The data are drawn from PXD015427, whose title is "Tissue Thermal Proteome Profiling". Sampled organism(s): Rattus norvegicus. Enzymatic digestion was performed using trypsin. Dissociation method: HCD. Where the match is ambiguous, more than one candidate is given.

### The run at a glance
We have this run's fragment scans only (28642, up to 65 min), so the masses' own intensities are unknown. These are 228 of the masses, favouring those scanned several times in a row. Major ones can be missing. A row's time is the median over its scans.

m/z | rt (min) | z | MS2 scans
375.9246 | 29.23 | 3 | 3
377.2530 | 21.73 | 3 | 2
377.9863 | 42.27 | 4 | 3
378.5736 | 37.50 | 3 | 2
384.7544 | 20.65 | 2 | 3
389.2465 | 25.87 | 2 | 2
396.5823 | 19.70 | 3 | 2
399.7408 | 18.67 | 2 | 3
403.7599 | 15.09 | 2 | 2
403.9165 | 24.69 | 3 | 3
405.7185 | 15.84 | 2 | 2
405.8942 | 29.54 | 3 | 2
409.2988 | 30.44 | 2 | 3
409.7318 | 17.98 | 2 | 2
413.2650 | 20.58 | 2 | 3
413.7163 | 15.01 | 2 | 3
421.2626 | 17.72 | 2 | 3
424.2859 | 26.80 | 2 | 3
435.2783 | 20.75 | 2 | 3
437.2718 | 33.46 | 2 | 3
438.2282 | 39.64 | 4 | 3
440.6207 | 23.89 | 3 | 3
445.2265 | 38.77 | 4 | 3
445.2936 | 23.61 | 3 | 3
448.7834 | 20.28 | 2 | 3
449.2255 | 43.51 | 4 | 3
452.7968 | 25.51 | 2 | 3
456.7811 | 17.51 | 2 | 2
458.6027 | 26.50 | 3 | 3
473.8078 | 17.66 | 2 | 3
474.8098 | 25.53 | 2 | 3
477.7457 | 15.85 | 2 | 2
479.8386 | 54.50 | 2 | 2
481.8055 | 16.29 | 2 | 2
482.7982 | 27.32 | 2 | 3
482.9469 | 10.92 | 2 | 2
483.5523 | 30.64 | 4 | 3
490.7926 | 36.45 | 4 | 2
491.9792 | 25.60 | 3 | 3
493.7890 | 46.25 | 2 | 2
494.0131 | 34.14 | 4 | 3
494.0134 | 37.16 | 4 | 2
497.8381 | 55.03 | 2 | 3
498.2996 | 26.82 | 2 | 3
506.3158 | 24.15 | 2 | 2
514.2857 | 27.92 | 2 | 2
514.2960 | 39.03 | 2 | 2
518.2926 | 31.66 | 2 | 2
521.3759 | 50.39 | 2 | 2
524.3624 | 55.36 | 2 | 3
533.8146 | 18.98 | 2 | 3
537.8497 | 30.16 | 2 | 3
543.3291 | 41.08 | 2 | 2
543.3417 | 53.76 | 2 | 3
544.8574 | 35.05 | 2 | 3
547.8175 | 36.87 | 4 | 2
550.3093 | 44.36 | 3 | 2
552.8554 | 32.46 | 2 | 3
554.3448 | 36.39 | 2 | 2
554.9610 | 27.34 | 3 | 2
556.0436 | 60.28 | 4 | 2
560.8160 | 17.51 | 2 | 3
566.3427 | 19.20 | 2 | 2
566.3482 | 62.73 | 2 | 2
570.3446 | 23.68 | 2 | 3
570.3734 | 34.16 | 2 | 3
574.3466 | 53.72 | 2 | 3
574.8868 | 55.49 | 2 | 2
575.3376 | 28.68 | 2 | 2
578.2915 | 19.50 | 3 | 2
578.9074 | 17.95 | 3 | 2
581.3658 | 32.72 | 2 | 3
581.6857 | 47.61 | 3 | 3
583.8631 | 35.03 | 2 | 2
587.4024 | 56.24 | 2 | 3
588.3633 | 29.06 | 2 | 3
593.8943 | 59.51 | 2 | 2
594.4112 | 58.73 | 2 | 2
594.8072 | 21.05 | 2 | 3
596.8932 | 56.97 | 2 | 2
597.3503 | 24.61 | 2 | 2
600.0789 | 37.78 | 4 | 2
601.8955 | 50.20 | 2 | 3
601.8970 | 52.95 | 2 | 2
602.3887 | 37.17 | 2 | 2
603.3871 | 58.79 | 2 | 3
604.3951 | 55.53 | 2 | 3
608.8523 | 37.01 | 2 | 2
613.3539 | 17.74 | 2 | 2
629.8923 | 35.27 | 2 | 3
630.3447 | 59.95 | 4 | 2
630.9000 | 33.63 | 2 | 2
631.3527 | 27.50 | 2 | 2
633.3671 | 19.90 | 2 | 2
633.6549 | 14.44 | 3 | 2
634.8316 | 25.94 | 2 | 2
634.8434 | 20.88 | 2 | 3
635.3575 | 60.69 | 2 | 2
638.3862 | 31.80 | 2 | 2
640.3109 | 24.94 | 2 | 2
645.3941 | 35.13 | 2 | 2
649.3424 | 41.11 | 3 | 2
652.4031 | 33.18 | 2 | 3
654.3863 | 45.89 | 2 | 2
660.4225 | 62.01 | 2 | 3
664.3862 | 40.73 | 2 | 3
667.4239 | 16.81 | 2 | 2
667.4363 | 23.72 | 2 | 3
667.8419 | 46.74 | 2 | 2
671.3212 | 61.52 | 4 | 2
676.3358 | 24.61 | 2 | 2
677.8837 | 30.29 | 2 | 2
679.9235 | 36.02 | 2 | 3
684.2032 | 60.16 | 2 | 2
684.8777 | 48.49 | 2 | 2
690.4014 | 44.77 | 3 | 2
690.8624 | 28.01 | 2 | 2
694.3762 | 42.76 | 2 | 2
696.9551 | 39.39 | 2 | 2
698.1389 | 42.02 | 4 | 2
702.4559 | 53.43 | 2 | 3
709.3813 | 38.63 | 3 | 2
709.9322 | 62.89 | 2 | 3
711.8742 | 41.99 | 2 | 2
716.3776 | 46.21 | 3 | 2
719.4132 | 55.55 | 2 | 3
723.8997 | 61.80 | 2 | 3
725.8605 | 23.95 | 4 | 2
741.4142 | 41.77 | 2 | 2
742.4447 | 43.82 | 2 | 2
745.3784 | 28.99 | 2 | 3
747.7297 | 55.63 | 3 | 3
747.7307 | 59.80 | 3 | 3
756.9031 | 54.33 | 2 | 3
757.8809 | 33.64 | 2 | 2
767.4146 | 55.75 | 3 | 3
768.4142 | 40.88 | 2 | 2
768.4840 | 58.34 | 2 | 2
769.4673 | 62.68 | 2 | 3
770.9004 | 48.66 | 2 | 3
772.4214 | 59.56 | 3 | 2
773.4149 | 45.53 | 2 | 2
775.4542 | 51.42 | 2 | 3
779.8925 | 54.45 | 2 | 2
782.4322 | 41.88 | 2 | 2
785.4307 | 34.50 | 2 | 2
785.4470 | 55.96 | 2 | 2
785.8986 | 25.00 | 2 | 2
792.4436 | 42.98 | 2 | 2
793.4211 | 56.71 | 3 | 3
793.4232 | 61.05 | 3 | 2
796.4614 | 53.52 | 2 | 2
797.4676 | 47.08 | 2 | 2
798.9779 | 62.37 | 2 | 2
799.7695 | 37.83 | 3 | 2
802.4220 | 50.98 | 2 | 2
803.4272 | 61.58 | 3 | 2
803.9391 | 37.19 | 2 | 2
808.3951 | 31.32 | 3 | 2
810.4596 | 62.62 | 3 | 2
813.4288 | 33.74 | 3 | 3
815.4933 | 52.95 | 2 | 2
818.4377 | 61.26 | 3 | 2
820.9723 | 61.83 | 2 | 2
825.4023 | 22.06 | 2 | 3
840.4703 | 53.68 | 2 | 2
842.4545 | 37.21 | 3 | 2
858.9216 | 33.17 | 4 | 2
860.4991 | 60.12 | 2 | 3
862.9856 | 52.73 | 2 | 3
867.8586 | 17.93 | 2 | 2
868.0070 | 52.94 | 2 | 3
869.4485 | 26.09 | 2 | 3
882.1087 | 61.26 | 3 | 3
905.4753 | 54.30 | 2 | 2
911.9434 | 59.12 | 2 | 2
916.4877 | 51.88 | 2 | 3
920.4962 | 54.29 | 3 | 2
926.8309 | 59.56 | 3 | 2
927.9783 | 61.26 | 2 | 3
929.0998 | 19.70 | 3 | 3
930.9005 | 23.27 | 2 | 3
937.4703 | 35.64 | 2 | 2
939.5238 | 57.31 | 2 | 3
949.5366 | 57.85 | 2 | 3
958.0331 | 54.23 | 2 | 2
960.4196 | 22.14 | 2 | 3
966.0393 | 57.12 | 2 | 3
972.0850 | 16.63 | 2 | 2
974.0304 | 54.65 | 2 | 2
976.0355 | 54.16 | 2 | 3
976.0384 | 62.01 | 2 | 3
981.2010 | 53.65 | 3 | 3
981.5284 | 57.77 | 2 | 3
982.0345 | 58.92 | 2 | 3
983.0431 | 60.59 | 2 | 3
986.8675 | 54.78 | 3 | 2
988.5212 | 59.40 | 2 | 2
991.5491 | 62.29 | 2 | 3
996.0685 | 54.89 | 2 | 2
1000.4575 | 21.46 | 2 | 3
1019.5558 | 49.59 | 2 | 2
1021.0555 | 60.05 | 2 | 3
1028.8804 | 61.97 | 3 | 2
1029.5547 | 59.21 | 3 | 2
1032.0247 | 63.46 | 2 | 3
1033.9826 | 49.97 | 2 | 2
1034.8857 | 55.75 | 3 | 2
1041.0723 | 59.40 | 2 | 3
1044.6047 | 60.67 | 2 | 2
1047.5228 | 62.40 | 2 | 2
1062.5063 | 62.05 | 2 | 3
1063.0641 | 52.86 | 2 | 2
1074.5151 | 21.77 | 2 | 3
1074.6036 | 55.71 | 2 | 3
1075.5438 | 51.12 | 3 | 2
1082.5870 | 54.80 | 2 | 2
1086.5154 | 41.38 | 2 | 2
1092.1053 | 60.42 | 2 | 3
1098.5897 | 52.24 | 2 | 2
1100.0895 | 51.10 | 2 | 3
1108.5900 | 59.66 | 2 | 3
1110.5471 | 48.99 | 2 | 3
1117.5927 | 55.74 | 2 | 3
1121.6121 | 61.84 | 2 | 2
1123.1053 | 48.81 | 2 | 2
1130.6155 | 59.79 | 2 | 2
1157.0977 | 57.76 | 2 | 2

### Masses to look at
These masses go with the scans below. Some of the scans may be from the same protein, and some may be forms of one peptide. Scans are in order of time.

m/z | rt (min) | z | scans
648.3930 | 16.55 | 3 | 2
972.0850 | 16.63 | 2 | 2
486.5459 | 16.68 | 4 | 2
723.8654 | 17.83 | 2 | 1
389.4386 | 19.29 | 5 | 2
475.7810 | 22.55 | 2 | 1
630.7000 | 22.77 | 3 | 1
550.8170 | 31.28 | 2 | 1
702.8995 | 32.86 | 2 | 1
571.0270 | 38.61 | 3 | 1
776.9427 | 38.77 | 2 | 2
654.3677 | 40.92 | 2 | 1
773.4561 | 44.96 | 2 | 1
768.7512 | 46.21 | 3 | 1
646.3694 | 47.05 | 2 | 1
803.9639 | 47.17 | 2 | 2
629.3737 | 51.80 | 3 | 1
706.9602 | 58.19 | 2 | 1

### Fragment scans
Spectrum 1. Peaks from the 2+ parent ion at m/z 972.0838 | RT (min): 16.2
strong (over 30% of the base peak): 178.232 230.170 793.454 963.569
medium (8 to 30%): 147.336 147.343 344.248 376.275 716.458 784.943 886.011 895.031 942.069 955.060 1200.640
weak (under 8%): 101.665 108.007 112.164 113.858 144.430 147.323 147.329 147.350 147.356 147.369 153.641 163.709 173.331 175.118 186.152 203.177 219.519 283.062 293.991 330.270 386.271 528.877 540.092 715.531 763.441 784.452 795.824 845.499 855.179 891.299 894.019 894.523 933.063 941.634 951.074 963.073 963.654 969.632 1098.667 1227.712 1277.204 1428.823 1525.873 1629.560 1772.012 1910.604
Peptide candidates:
  (tmt)-RK(tmt)PEEESPRK(tmt) (confidence 99%)
From: Nuclear autoantigenic sperm protein (Nasp, Q66HD3)
What each peak is:
ion	m/z
y(1)	376.275
y(4)	716.458
y(5)	845.499
y(8)	1200.640
b(1)	386.271
b(4)	969.632
b(5)	1098.667
b(6)	1227.712
b(9)^2	784.452
a(2)	715.531
a(4)	941.634
p-18^2	963.073
p-17^2	963.569
cleaved tag	230.170

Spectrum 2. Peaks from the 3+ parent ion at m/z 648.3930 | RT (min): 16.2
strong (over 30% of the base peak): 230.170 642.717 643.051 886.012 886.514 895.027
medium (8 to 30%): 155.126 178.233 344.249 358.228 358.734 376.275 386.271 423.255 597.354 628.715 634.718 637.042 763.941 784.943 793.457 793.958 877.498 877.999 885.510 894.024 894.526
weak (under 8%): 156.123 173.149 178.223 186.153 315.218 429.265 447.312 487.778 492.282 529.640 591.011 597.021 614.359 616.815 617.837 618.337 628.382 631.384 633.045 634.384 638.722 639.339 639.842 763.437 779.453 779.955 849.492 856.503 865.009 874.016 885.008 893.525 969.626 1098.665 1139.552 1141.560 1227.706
The same neutral mass as scan 1, in a different charge state and at about the same time. Shared peaks include that scan's b(1), b(4), b(5), b(6) and y(1).
Peptide candidates:
  (tmt)-RK(tmt)PEEESPRK(tmt) (confidence 99%)
From: Nuclear autoantigenic sperm protein (Nasp, Q66HD3)
What each peak is:
ion	m/z
y(1)	376.275
y(3)^2	315.218
y(4)^2	358.734
y(5)^2	423.255
y(6)^2	487.778
y(9)^2	779.453
b(1)	386.271
b(4)	969.626
b(5)	1098.665
b(6)	1227.706
b(6)^2	614.359
p-17^3	642.717
cleaved tag	230.170
y(9)^2 isotope	779.955

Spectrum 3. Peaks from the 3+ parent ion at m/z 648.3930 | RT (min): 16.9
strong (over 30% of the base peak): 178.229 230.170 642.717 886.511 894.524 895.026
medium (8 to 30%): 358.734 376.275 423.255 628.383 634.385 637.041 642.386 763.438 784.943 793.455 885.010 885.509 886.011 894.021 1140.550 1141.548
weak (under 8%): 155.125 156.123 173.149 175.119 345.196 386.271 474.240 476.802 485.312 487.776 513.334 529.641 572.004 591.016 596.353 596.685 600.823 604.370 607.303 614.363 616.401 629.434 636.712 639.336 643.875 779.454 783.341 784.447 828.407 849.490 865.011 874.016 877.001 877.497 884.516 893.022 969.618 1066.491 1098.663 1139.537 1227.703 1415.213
Same precursor as scan 2. The peaks in common include that scan's b(5), b(6), b(6)^2, y(1), y(4)^2, y(5)^2, y(6)^2 and y(9)^2.
Peptide candidates:
  (tmt)-RK(tmt)PEEESPRK(tmt) (confidence 99%)
From: Nuclear autoantigenic sperm protein (Nasp, Q66HD3)
What each peak is:
ion	m/z
y(1)	376.275
y(3)	629.434
y(4)^2	358.734
y(5)^2	423.255
y(6)^2	487.776
y(8)^2	600.823
y(9)^2	779.454
b(1)	386.271
b(4)	969.618
b(4)^2	485.312
b(5)	1098.663
b(6)	1227.703
b(6)^2	614.363
b(9)^2	784.447
b(4)-17^2	476.802
p-18^3	642.386
p-17^3	642.717
cleaved tag	230.170

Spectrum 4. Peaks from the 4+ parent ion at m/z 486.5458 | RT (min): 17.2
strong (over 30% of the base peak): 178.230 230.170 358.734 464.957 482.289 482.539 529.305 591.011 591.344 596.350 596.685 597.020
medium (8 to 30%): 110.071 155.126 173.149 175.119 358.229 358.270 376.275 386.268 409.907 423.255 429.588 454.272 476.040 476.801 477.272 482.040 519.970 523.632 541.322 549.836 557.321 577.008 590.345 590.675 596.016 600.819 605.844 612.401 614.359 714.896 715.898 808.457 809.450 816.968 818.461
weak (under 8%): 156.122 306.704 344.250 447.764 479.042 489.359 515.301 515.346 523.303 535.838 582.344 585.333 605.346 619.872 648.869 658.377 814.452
The same neutral mass as scan 2, in a different charge state. Recurring here: scan 2's b(1), b(6)^2, y(1), y(4)^2 and y(5)^2.
Peptide candidates:
  (tmt)-RK(tmt)PEEESPRK(tmt) (confidence 90%)
From: Nuclear autoantigenic sperm protein (Nasp, Q66HD3)
What each peak is:
ion	m/z
y(1)	376.275
y(4)^2	358.734
y(5)^2	423.255
y(8)^2	600.819
y(9)^3	519.970
b(1)	386.268
b(5)^2	549.836
b(6)^2	614.359
b(6)^3	409.907
b(9)^3	523.303
y(2)-17	515.346
y(3)-17	612.401
y(3)-17^2	306.704
b(4)-17^2	476.801
b(5)-17^2	541.322
b(6)-17^2	605.844
b(7)-18^2	648.869
p-18^4	482.040
p-17^4	482.289
cleaved tag	230.170
p-17^4 isotope	482.539

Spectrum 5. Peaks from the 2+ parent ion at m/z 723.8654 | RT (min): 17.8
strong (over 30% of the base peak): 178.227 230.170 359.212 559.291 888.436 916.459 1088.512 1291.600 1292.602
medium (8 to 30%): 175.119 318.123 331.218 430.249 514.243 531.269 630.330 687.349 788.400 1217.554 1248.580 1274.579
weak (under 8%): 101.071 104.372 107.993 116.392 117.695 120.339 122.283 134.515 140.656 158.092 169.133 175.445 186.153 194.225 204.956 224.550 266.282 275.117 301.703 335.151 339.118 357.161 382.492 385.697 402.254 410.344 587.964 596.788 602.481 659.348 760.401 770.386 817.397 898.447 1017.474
Peptide candidates:
  (tmt)-EAEAGTQPVC(cam)R (confidence 99%)
From: Leucine-rich repeat-containing protein 14 (Lrrc14, Q569B5)
What each peak is:
ion	m/z
y(1)	175.119
y(2)	335.151
y(4)	531.269
y(7)	817.397
y(8)	888.436
y(9)	1017.474
y(10)	1088.512
b(1)	359.212
b(2)	430.249
b(3)	559.291
b(4)	630.330
b(5)	687.349
b(6)	788.400
b(7)	916.459
y(1)-17	158.092
y(2)-17	318.123
y(4)-17	514.243
b(6)-18	770.386
b(7)-18	898.447
a(1)	331.218
a(2)	402.254
a(6)	760.401
int PVC(cam)	357.161
imm(Q)	101.071
cleaved tag	230.170

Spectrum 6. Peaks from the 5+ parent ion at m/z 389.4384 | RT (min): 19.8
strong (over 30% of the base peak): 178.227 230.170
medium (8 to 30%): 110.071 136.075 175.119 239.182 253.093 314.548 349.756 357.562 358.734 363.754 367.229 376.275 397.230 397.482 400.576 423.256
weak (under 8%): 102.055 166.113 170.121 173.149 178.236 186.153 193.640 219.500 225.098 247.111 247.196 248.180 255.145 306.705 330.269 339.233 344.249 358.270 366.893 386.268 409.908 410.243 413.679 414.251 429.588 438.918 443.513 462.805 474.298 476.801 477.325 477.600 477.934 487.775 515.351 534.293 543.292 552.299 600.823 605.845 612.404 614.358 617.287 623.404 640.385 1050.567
Same neutral mass as scan 4, at another charge, but 3 min later. The peaks in common include that scan's b(1), b(6)^2, b(6)^3, y(1), y(4)^2, y(5)^2 and y(8)^2.
Peptide candidates:
  (tmt)-RK(tmt)PEEESPRK(tmt) (confidence 99%)
From: Nuclear autoantigenic sperm protein (Nasp, Q66HD3)
What each peak is:
ion	m/z
y(1)	376.275
y(4)^2	358.734
y(5)^2	423.256
y(6)^2	487.775
y(7)^2	552.299
y(8)^2	600.823
b(1)	386.268
b(1)^2	193.640
b(5)^3	366.893
b(6)^2	614.358
b(6)^3	409.908
b(7)^3	438.918
y(2)-17	515.351
y(3)-17	612.404
y(3)-17^2	306.705
y(5)-18^2	414.251
y(7)-18^2	543.292
b(2)-17^2	363.754
b(4)-17^2	476.801
b(6)-17^2	605.845
imm(E)	102.055
cleaved tag	230.170
b(6)^3 isotope	410.243

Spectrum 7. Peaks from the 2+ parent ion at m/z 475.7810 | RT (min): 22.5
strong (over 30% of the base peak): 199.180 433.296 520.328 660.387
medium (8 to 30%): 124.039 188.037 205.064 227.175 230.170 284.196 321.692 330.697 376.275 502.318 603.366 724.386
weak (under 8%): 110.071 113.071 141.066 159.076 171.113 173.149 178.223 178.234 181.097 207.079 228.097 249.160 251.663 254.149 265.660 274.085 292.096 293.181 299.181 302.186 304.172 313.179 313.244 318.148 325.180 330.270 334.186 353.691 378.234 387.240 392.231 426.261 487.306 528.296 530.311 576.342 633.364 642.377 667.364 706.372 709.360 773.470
Peptide candidates:
  LLGM(ox)SGK(tmt) (confidence 98%)
From: Nucleophosmin (Npm1, P13084)
What each peak is:
ion	m/z
y(1)	376.275
y(2)	433.296
y(3)	520.328
y(4)	667.364
y(4)^2	334.186
y(5)	724.386
b(2)	227.175
b(3)	284.196
y(3)-18	502.318
y(4)-64	603.366
y(4)-64^2	302.186
y(4)-18^2	325.180
y(5)-64	660.387
y(5)-18	706.372
y(5)-18^2	353.691
y(6)-64	773.470
a(2)	199.180
int LG	171.113
int GM(ox)	205.064
int GM(ox)S-18	274.085
int GM(ox)S	292.096
int LGM(ox)	318.148
cleaved tag	230.170

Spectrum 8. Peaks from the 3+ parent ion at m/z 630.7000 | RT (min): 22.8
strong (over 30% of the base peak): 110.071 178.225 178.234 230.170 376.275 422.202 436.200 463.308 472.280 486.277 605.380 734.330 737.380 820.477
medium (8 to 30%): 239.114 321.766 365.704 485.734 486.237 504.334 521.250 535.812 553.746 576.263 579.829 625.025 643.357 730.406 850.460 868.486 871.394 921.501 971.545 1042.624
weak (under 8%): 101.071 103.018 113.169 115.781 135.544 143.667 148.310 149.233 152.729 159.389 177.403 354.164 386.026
Peptide candidates:
  (tmt)-RNTELQVSQTQK(tmt) (confidence 99%)
From: Dynein regulatory complex protein 9 (Iqcg, Q5PQQ6)
What each peak is:
ion	m/z
y(1)	376.275
y(2)	504.334
y(3)	605.380
y(5)	820.477
b(4)	730.406
b(4)^2	365.704
b(6)	971.545
b(6)^2	486.277
b(7)^2	535.812
b(9)^2	643.357
p-17^3	625.025
imm(Q)	101.071
cleaved tag	230.170
Another precursor seems to contribute: (tmt)-C(cam)GETGHVAINC(cam)SK(tmt), charge 3, m/z 630.99; its peaks: y(2) 463.308, b(3) 576.263, b(5) 734.330, y(4) 737.380, y(5) 850.460, b(6) 871.394, y(6) 921.501

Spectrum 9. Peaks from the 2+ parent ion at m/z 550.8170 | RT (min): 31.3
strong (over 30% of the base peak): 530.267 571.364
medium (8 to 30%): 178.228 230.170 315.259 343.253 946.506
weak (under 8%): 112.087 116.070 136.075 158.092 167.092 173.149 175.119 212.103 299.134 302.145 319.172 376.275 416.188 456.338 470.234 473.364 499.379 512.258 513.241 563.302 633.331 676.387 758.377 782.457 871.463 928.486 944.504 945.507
Peptide candidates:
  (tmt)-ILDPNSGR (confidence 98%)
From: Ran GTPase-activating protein 1 (Rangap1, Q66H32)
What each peak is:
ion	m/z
y(1)	175.119
y(3)	319.172
y(5)	530.267
y(7)	758.377
b(1)	343.253
b(2)	456.338
b(3)	571.364
b(5)	782.457
y(1)-17	158.092
y(3)-17	302.145
y(4)-17	416.188
y(5)-18	512.258
y(5)-17	513.241
a(1)	315.259
int PN	212.103
int PNS	299.134
imm(R-17)	112.087
cleaved tag	230.170

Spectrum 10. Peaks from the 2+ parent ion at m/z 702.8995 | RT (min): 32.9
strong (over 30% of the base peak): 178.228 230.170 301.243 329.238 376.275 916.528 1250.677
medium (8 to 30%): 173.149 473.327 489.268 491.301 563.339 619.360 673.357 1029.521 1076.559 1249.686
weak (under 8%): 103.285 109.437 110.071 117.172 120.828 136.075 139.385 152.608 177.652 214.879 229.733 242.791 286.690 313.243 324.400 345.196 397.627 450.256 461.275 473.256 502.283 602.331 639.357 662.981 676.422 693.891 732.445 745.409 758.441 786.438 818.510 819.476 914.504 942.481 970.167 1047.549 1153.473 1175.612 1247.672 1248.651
Peptide candidates:
  (tmt)-VC(cam)PSLQDK(tmt) (confidence 99%)
From: HAUS augmin-like complex, subunit 7 (Haus7, A0A0G2JYQ1)
What each peak is:
ion	m/z
y(1)	376.275
y(2)	491.301
y(3)	619.360
y(4)	732.445
y(5)	819.476
y(6)	916.528
y(7)	1076.559
b(1)	329.238
b(2)	489.268
b(4)	673.357
b(5)	786.438
b(6)	914.504
b(7)	1029.521
y(3)-17	602.331
y(6)-17^2	450.256
a(1)	301.243
a(2)	461.275
a(5)	758.441
p-18^2	693.891
cleaved tag	230.170

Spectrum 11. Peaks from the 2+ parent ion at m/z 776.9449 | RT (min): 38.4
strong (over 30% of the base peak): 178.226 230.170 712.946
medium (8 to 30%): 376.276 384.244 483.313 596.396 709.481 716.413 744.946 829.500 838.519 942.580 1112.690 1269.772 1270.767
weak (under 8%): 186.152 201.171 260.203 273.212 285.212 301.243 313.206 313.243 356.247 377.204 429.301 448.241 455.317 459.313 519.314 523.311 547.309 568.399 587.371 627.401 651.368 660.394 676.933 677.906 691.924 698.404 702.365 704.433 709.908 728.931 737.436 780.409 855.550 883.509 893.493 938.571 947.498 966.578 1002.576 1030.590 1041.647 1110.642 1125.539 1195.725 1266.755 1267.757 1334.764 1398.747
Peptide candidates:
  (tmt)-M(ox)AVLLEQM(ox)K(tmt) (confidence 90%)
From: Nuclear autoantigenic sperm protein (Nasp, Q66HD3)
What each peak is:
ion	m/z
y(1)	376.276
y(2)	523.311
y(3)	651.368
y(4)	780.409
y(5)	893.493
b(1)	377.204
b(2)	448.241
b(3)	547.309
b(4)	660.394
y(2)-64	459.313
y(3)-64	587.371
y(4)-64	716.413
y(5)-64	829.500
y(6)-64	942.580
y(7)-64	1041.647
y(8)-64	1112.690
b(2)-64	384.244
b(3)-64	483.313
b(4)-64	596.396
b(5)-64	709.481
b(6)-64	838.519
b(7)-64	966.578
a(3)	519.314
p-64^2	744.946
cleaved tag	230.170

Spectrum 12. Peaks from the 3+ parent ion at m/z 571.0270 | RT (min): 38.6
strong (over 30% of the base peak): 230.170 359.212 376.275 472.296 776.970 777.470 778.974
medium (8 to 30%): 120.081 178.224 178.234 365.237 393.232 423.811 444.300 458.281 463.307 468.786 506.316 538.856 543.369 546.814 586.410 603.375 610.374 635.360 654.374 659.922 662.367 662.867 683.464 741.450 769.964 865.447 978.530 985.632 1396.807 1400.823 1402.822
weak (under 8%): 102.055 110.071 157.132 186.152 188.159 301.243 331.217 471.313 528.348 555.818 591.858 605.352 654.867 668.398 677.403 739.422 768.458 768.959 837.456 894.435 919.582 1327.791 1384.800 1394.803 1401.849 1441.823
Peptide candidates:
  (tmt)-YIETELK(tmt)K(tmt) (confidence 99%)
From: Uncharacterized protein RGD1305178 (C3h9orf78, A6JU12)
What each peak is:
ion	m/z
y(1)	376.275
y(3)^2	423.811
y(5)^2	538.856
y(6)^2	603.375
y(7)^2	659.922
b(1)	393.232
b(2)	506.316
b(3)	635.360
b(5)	865.447
b(6)	978.530
b(7)^2	668.398
a(1)	365.237
a(5)	837.456
imm(E)	102.055
cleaved tag	230.170

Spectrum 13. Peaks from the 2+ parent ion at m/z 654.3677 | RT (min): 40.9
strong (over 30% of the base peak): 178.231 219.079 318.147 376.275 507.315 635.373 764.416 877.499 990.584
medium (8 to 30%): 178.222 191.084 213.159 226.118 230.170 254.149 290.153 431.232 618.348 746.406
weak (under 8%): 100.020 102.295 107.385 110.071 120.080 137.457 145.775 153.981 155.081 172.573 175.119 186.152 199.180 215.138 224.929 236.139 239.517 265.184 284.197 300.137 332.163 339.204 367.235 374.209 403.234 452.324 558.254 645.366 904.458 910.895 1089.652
Peptide candidates:
  M(ox)AVLLEQMK(tmt) (confidence 99%)
From: Nuclear autoantigenic sperm protein (Nasp, Q66HD3)
What each peak is:
ion	m/z
y(1)	376.275
y(2)	507.315
y(3)	635.373
y(4)	764.416
y(5)	877.499
y(6)	990.584
y(7)	1089.652
b(2)	219.079
b(3)	318.147
b(4)	431.232
y(3)-17	618.348
y(4)-18	746.406
b(2)-64	155.081
b(3)-64	254.149
b(3)-18	300.137
b(4)-64	367.235
a(2)	191.084
a(3)	290.153
a(4)	403.234
p-18^2	645.366
int VL	213.159
int AVL	284.197
cleaved tag	230.170

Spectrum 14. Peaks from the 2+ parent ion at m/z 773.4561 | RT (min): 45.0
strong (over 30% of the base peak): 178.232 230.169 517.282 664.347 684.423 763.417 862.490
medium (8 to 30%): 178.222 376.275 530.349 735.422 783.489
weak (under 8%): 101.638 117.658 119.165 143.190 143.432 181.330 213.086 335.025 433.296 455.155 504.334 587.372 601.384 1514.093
Peptide candidates:
  (tmt)-ATDFVVPGPGK(tmt) (confidence 99%)
From: Isocitrate dehydrogenase [NADP] cytoplasmic (Idh1, P41562)
What each peak is:
ion	m/z
y(1)	376.275
y(2)	433.296
y(3)	530.349
y(4)	587.372
y(5)	684.423
y(6)	783.489
b(3)	517.282
b(4)	664.347
b(5)	763.417
b(6)	862.490
a(5)	735.422
cleaved tag	230.169

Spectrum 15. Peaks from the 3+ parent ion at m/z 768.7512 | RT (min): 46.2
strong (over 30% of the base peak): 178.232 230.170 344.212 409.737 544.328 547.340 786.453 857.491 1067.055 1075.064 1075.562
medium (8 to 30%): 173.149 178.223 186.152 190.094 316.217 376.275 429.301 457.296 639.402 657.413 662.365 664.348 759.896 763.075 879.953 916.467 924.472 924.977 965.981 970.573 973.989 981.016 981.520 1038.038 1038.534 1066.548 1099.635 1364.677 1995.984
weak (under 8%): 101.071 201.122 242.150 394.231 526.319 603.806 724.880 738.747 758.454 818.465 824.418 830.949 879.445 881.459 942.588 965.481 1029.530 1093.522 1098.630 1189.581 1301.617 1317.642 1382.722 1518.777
Peptide candidates:
  (tmt)-NLSLEAIQLC(cam)DRDGNK(tmt) (confidence 99%)
From: Phytanoyl-CoA hydroxylase-interacting protein-like (Phyhipl, Q6AYN4)
What each peak is:
ion	m/z
y(1)	376.275
y(3)	547.340
y(4)	662.365
y(5)	818.465
y(5)^2	409.737
y(7)	1093.522
y(8)^2	603.806
y(11)	1518.777
y(11)^2	759.896
y(12)^2	824.418
y(14)^2	924.472
y(15)^2	981.016
b(1)	344.212
b(2)	457.296
b(3)	544.328
b(4)	657.413
b(5)	786.453
b(6)	857.491
b(7)	970.573
b(8)	1098.630
b(13)^2	879.445
y(6)-17	916.467
y(8)-17	1189.581
y(9)-17	1317.642
b(3)-18	526.319
b(4)-18	639.402
a(1)	316.217
a(2)	429.301
a(5)	758.454
p-17^3	763.075
int LS	201.122
int IQ	242.150
imm(Q)	101.071
cleaved tag	230.170
y(14)^2 isotope	924.977
y(15)^2 isotope	981.520

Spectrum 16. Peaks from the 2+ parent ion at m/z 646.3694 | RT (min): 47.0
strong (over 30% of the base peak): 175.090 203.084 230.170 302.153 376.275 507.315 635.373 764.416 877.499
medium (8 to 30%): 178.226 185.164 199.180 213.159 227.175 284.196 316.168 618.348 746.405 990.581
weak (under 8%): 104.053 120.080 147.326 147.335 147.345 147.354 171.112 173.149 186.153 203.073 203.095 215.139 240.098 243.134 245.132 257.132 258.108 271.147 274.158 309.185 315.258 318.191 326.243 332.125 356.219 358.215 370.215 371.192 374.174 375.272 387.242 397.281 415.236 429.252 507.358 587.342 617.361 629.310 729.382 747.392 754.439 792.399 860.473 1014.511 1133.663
Against scan 13, the neutral mass is about 16.00 Da lighter. The peaks in common include scan 13's y(1), y(2), y(3), y(4), y(5) and y(6). Moved by the same mass: that scan's b(2) to 203.084, b(3) to 302.153, b(4) to 415.236.
Peptide candidates:
  MAVLLEQMK(tmt) (confidence 99%)
From: Nuclear autoantigenic sperm protein (Nasp, Q66HD3)
What each peak is:
ion	m/z
y(1)	376.275
y(2)	507.315
y(3)	635.373
y(4)	764.416
y(5)	877.499
y(6)	990.581
b(2)	203.084
b(3)	302.153
b(4)	415.236
y(3)-18	617.361
y(3)-17	618.348
y(4)-18	746.405
y(4)-17	747.392
y(5)-17	860.473
a(2)	175.090
a(3)	274.158
a(4)	387.242
int AV	171.112
int VL-28	185.164
int LL-28	199.180
int VL	213.159
int LE-28	215.139
int LL	227.175
int EQ-18	240.098
int LE	243.134
int EQ	258.108
int AVL	284.196
int VLL	326.243
int LLE	356.219
int LEQ	371.192
int AVLL	397.281
imm(M)	104.053
cleaved tag	230.170

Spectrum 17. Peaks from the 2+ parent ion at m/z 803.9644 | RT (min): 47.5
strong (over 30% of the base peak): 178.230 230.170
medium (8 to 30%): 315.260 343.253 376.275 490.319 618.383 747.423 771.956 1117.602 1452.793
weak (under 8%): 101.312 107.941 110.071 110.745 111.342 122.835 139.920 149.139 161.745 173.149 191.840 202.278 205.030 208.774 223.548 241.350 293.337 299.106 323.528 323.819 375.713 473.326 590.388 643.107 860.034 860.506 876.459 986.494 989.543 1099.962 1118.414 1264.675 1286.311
Peptide candidates:
  (tmt)-IFQLEQENK(tmt) (confidence 99%)
From: FGFR1 oncogene partner 2 homolog (Fgfr1op2, Q6TA25)
What each peak is:
ion	m/z
y(1)	376.275
y(4)	747.423
y(5)	876.459
y(6)	989.543
y(8)	1264.675
b(1)	343.253
b(2)	490.319
b(3)	618.383
b(5)	860.506
b(7)	1117.602
a(1)	315.260
a(3)	590.388
cleaved tag	230.170

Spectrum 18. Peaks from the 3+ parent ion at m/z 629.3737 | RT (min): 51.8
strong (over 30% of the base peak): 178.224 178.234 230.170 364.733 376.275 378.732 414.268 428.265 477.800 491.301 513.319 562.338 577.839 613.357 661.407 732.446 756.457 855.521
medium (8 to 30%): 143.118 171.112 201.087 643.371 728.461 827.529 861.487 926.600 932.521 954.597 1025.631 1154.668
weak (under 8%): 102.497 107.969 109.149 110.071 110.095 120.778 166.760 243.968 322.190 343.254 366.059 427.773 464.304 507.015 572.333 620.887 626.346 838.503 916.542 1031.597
Peptide candidates:
  (tmt)-RDAALVVAEAVADK(tmt) (confidence 99%)
From: Ran GTPase-activating protein 1 (Rangap1, Q66H32)
What each peak is:
ion	m/z
y(1)	376.275
y(2)	491.301
y(3)	562.338
y(4)	661.407
y(5)	732.446
y(6)	861.487
y(7)	932.521
y(8)	1031.597
b(3)	572.333
b(4)	643.371
b(4)^2	322.190
b(5)	756.457
b(5)^2	378.732
b(6)	855.521
b(6)^2	428.265
b(7)	954.597
b(7)^2	477.800
b(8)	1025.631
b(8)^2	513.319
b(9)	1154.668
b(9)^2	577.839
b(10)^2	613.357
b(4)-17	626.346
b(6)-17	838.503
a(5)	728.461
a(6)	827.529
a(7)	926.600
int VA-28	143.118
int VA	171.112
int AE	201.087
cleaved tag	230.170

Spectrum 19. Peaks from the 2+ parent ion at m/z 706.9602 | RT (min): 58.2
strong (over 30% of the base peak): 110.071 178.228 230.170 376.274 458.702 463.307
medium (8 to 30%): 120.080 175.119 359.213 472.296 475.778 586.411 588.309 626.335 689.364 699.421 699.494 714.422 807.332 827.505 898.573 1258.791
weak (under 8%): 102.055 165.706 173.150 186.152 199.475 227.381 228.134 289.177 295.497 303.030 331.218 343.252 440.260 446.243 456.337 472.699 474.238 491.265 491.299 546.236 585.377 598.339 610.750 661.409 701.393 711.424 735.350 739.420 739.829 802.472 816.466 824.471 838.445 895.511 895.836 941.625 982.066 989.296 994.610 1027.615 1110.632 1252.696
Peptide candidates:
  (tmt)-EIIELPLK(tmt) (confidence 95%)
From: AFG2 AAA ATPase homolog A (Afg2a, A0A8I6A2A6)
What each peak is:
ion	m/z
y(1)	376.274
y(3)	586.411
y(4)	699.494
y(6)	941.625
b(1)	359.213
b(2)	472.296
b(3)	585.377
b(4)	714.422
b(5)	827.505
a(1)	331.218
imm(E)	102.055
cleaved tag	230.170

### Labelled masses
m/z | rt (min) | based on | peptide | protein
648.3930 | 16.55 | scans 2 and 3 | (tmt)-RK(tmt)PEEESPRK(tmt) | Nasp
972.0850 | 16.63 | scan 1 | (tmt)-RK(tmt)PEEESPRK(tmt) | Nasp
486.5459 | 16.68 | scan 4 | (tmt)-RK(tmt)PEEESPRK(tmt) | Nasp
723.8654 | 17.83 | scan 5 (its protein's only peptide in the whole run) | (tmt)-EAEAGTQPVC(cam)R | Lrrc14 (rests on one peptide)
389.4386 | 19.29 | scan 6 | (tmt)-RK(tmt)PEEESPRK(tmt) | Nasp
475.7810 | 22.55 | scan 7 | LLGM(ox)SGK(tmt) | Npm1
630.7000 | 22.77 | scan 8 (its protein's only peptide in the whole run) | (tmt)-RNTELQVSQTQK(tmt) | Iqcg (rests on one peptide)
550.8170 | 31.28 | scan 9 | (tmt)-ILDPNSGR | Rangap1
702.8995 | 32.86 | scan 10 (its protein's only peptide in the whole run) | (tmt)-VC(cam)PSLQDK(tmt) | Haus7 (rests on one peptide)
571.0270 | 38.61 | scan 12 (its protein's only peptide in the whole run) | (tmt)-YIETELK(tmt)K(tmt) | C3h9orf78 (rests on one peptide)
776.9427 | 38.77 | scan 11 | (tmt)-M(ox)AVLLEQM(ox)K(tmt) | Nasp
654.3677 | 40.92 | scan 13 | M(ox)AVLLEQMK(tmt) | Nasp
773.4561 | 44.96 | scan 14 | (tmt)-ATDFVVPGPGK(tmt) | Idh1
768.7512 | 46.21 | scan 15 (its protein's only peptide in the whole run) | (tmt)-NLSLEAIQLC(cam)DRDGNK(tmt) | Phyhipl (rests on one peptide)
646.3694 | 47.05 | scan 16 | MAVLLEQMK(tmt) | Nasp
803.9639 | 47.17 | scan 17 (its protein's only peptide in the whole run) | (tmt)-IFQLEQENK(tmt) | Fgfr1op2 (rests on one peptide)
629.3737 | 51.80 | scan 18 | (tmt)-RDAALVVAEAVADK(tmt) | Rangap1
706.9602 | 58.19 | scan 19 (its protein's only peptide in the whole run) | (tmt)-EIIELPLK(tmt) | Afg2a (rests on one peptide)

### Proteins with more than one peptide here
- Scans 1, 2, 3, 4, 6, 11, 13 and 16: 2 peptides of Nuclear autoantigenic sperm protein (Nasp, Q66HD3). These scans cover residues 606-614 and 708-717 of its 776 residues.
- Scans 9 and 18: 2 peptides of Ran GTPase-activating protein 1 (Rangap1, Q66H32). These scans cover residues 307-320 and 413-420 of its 431 residues.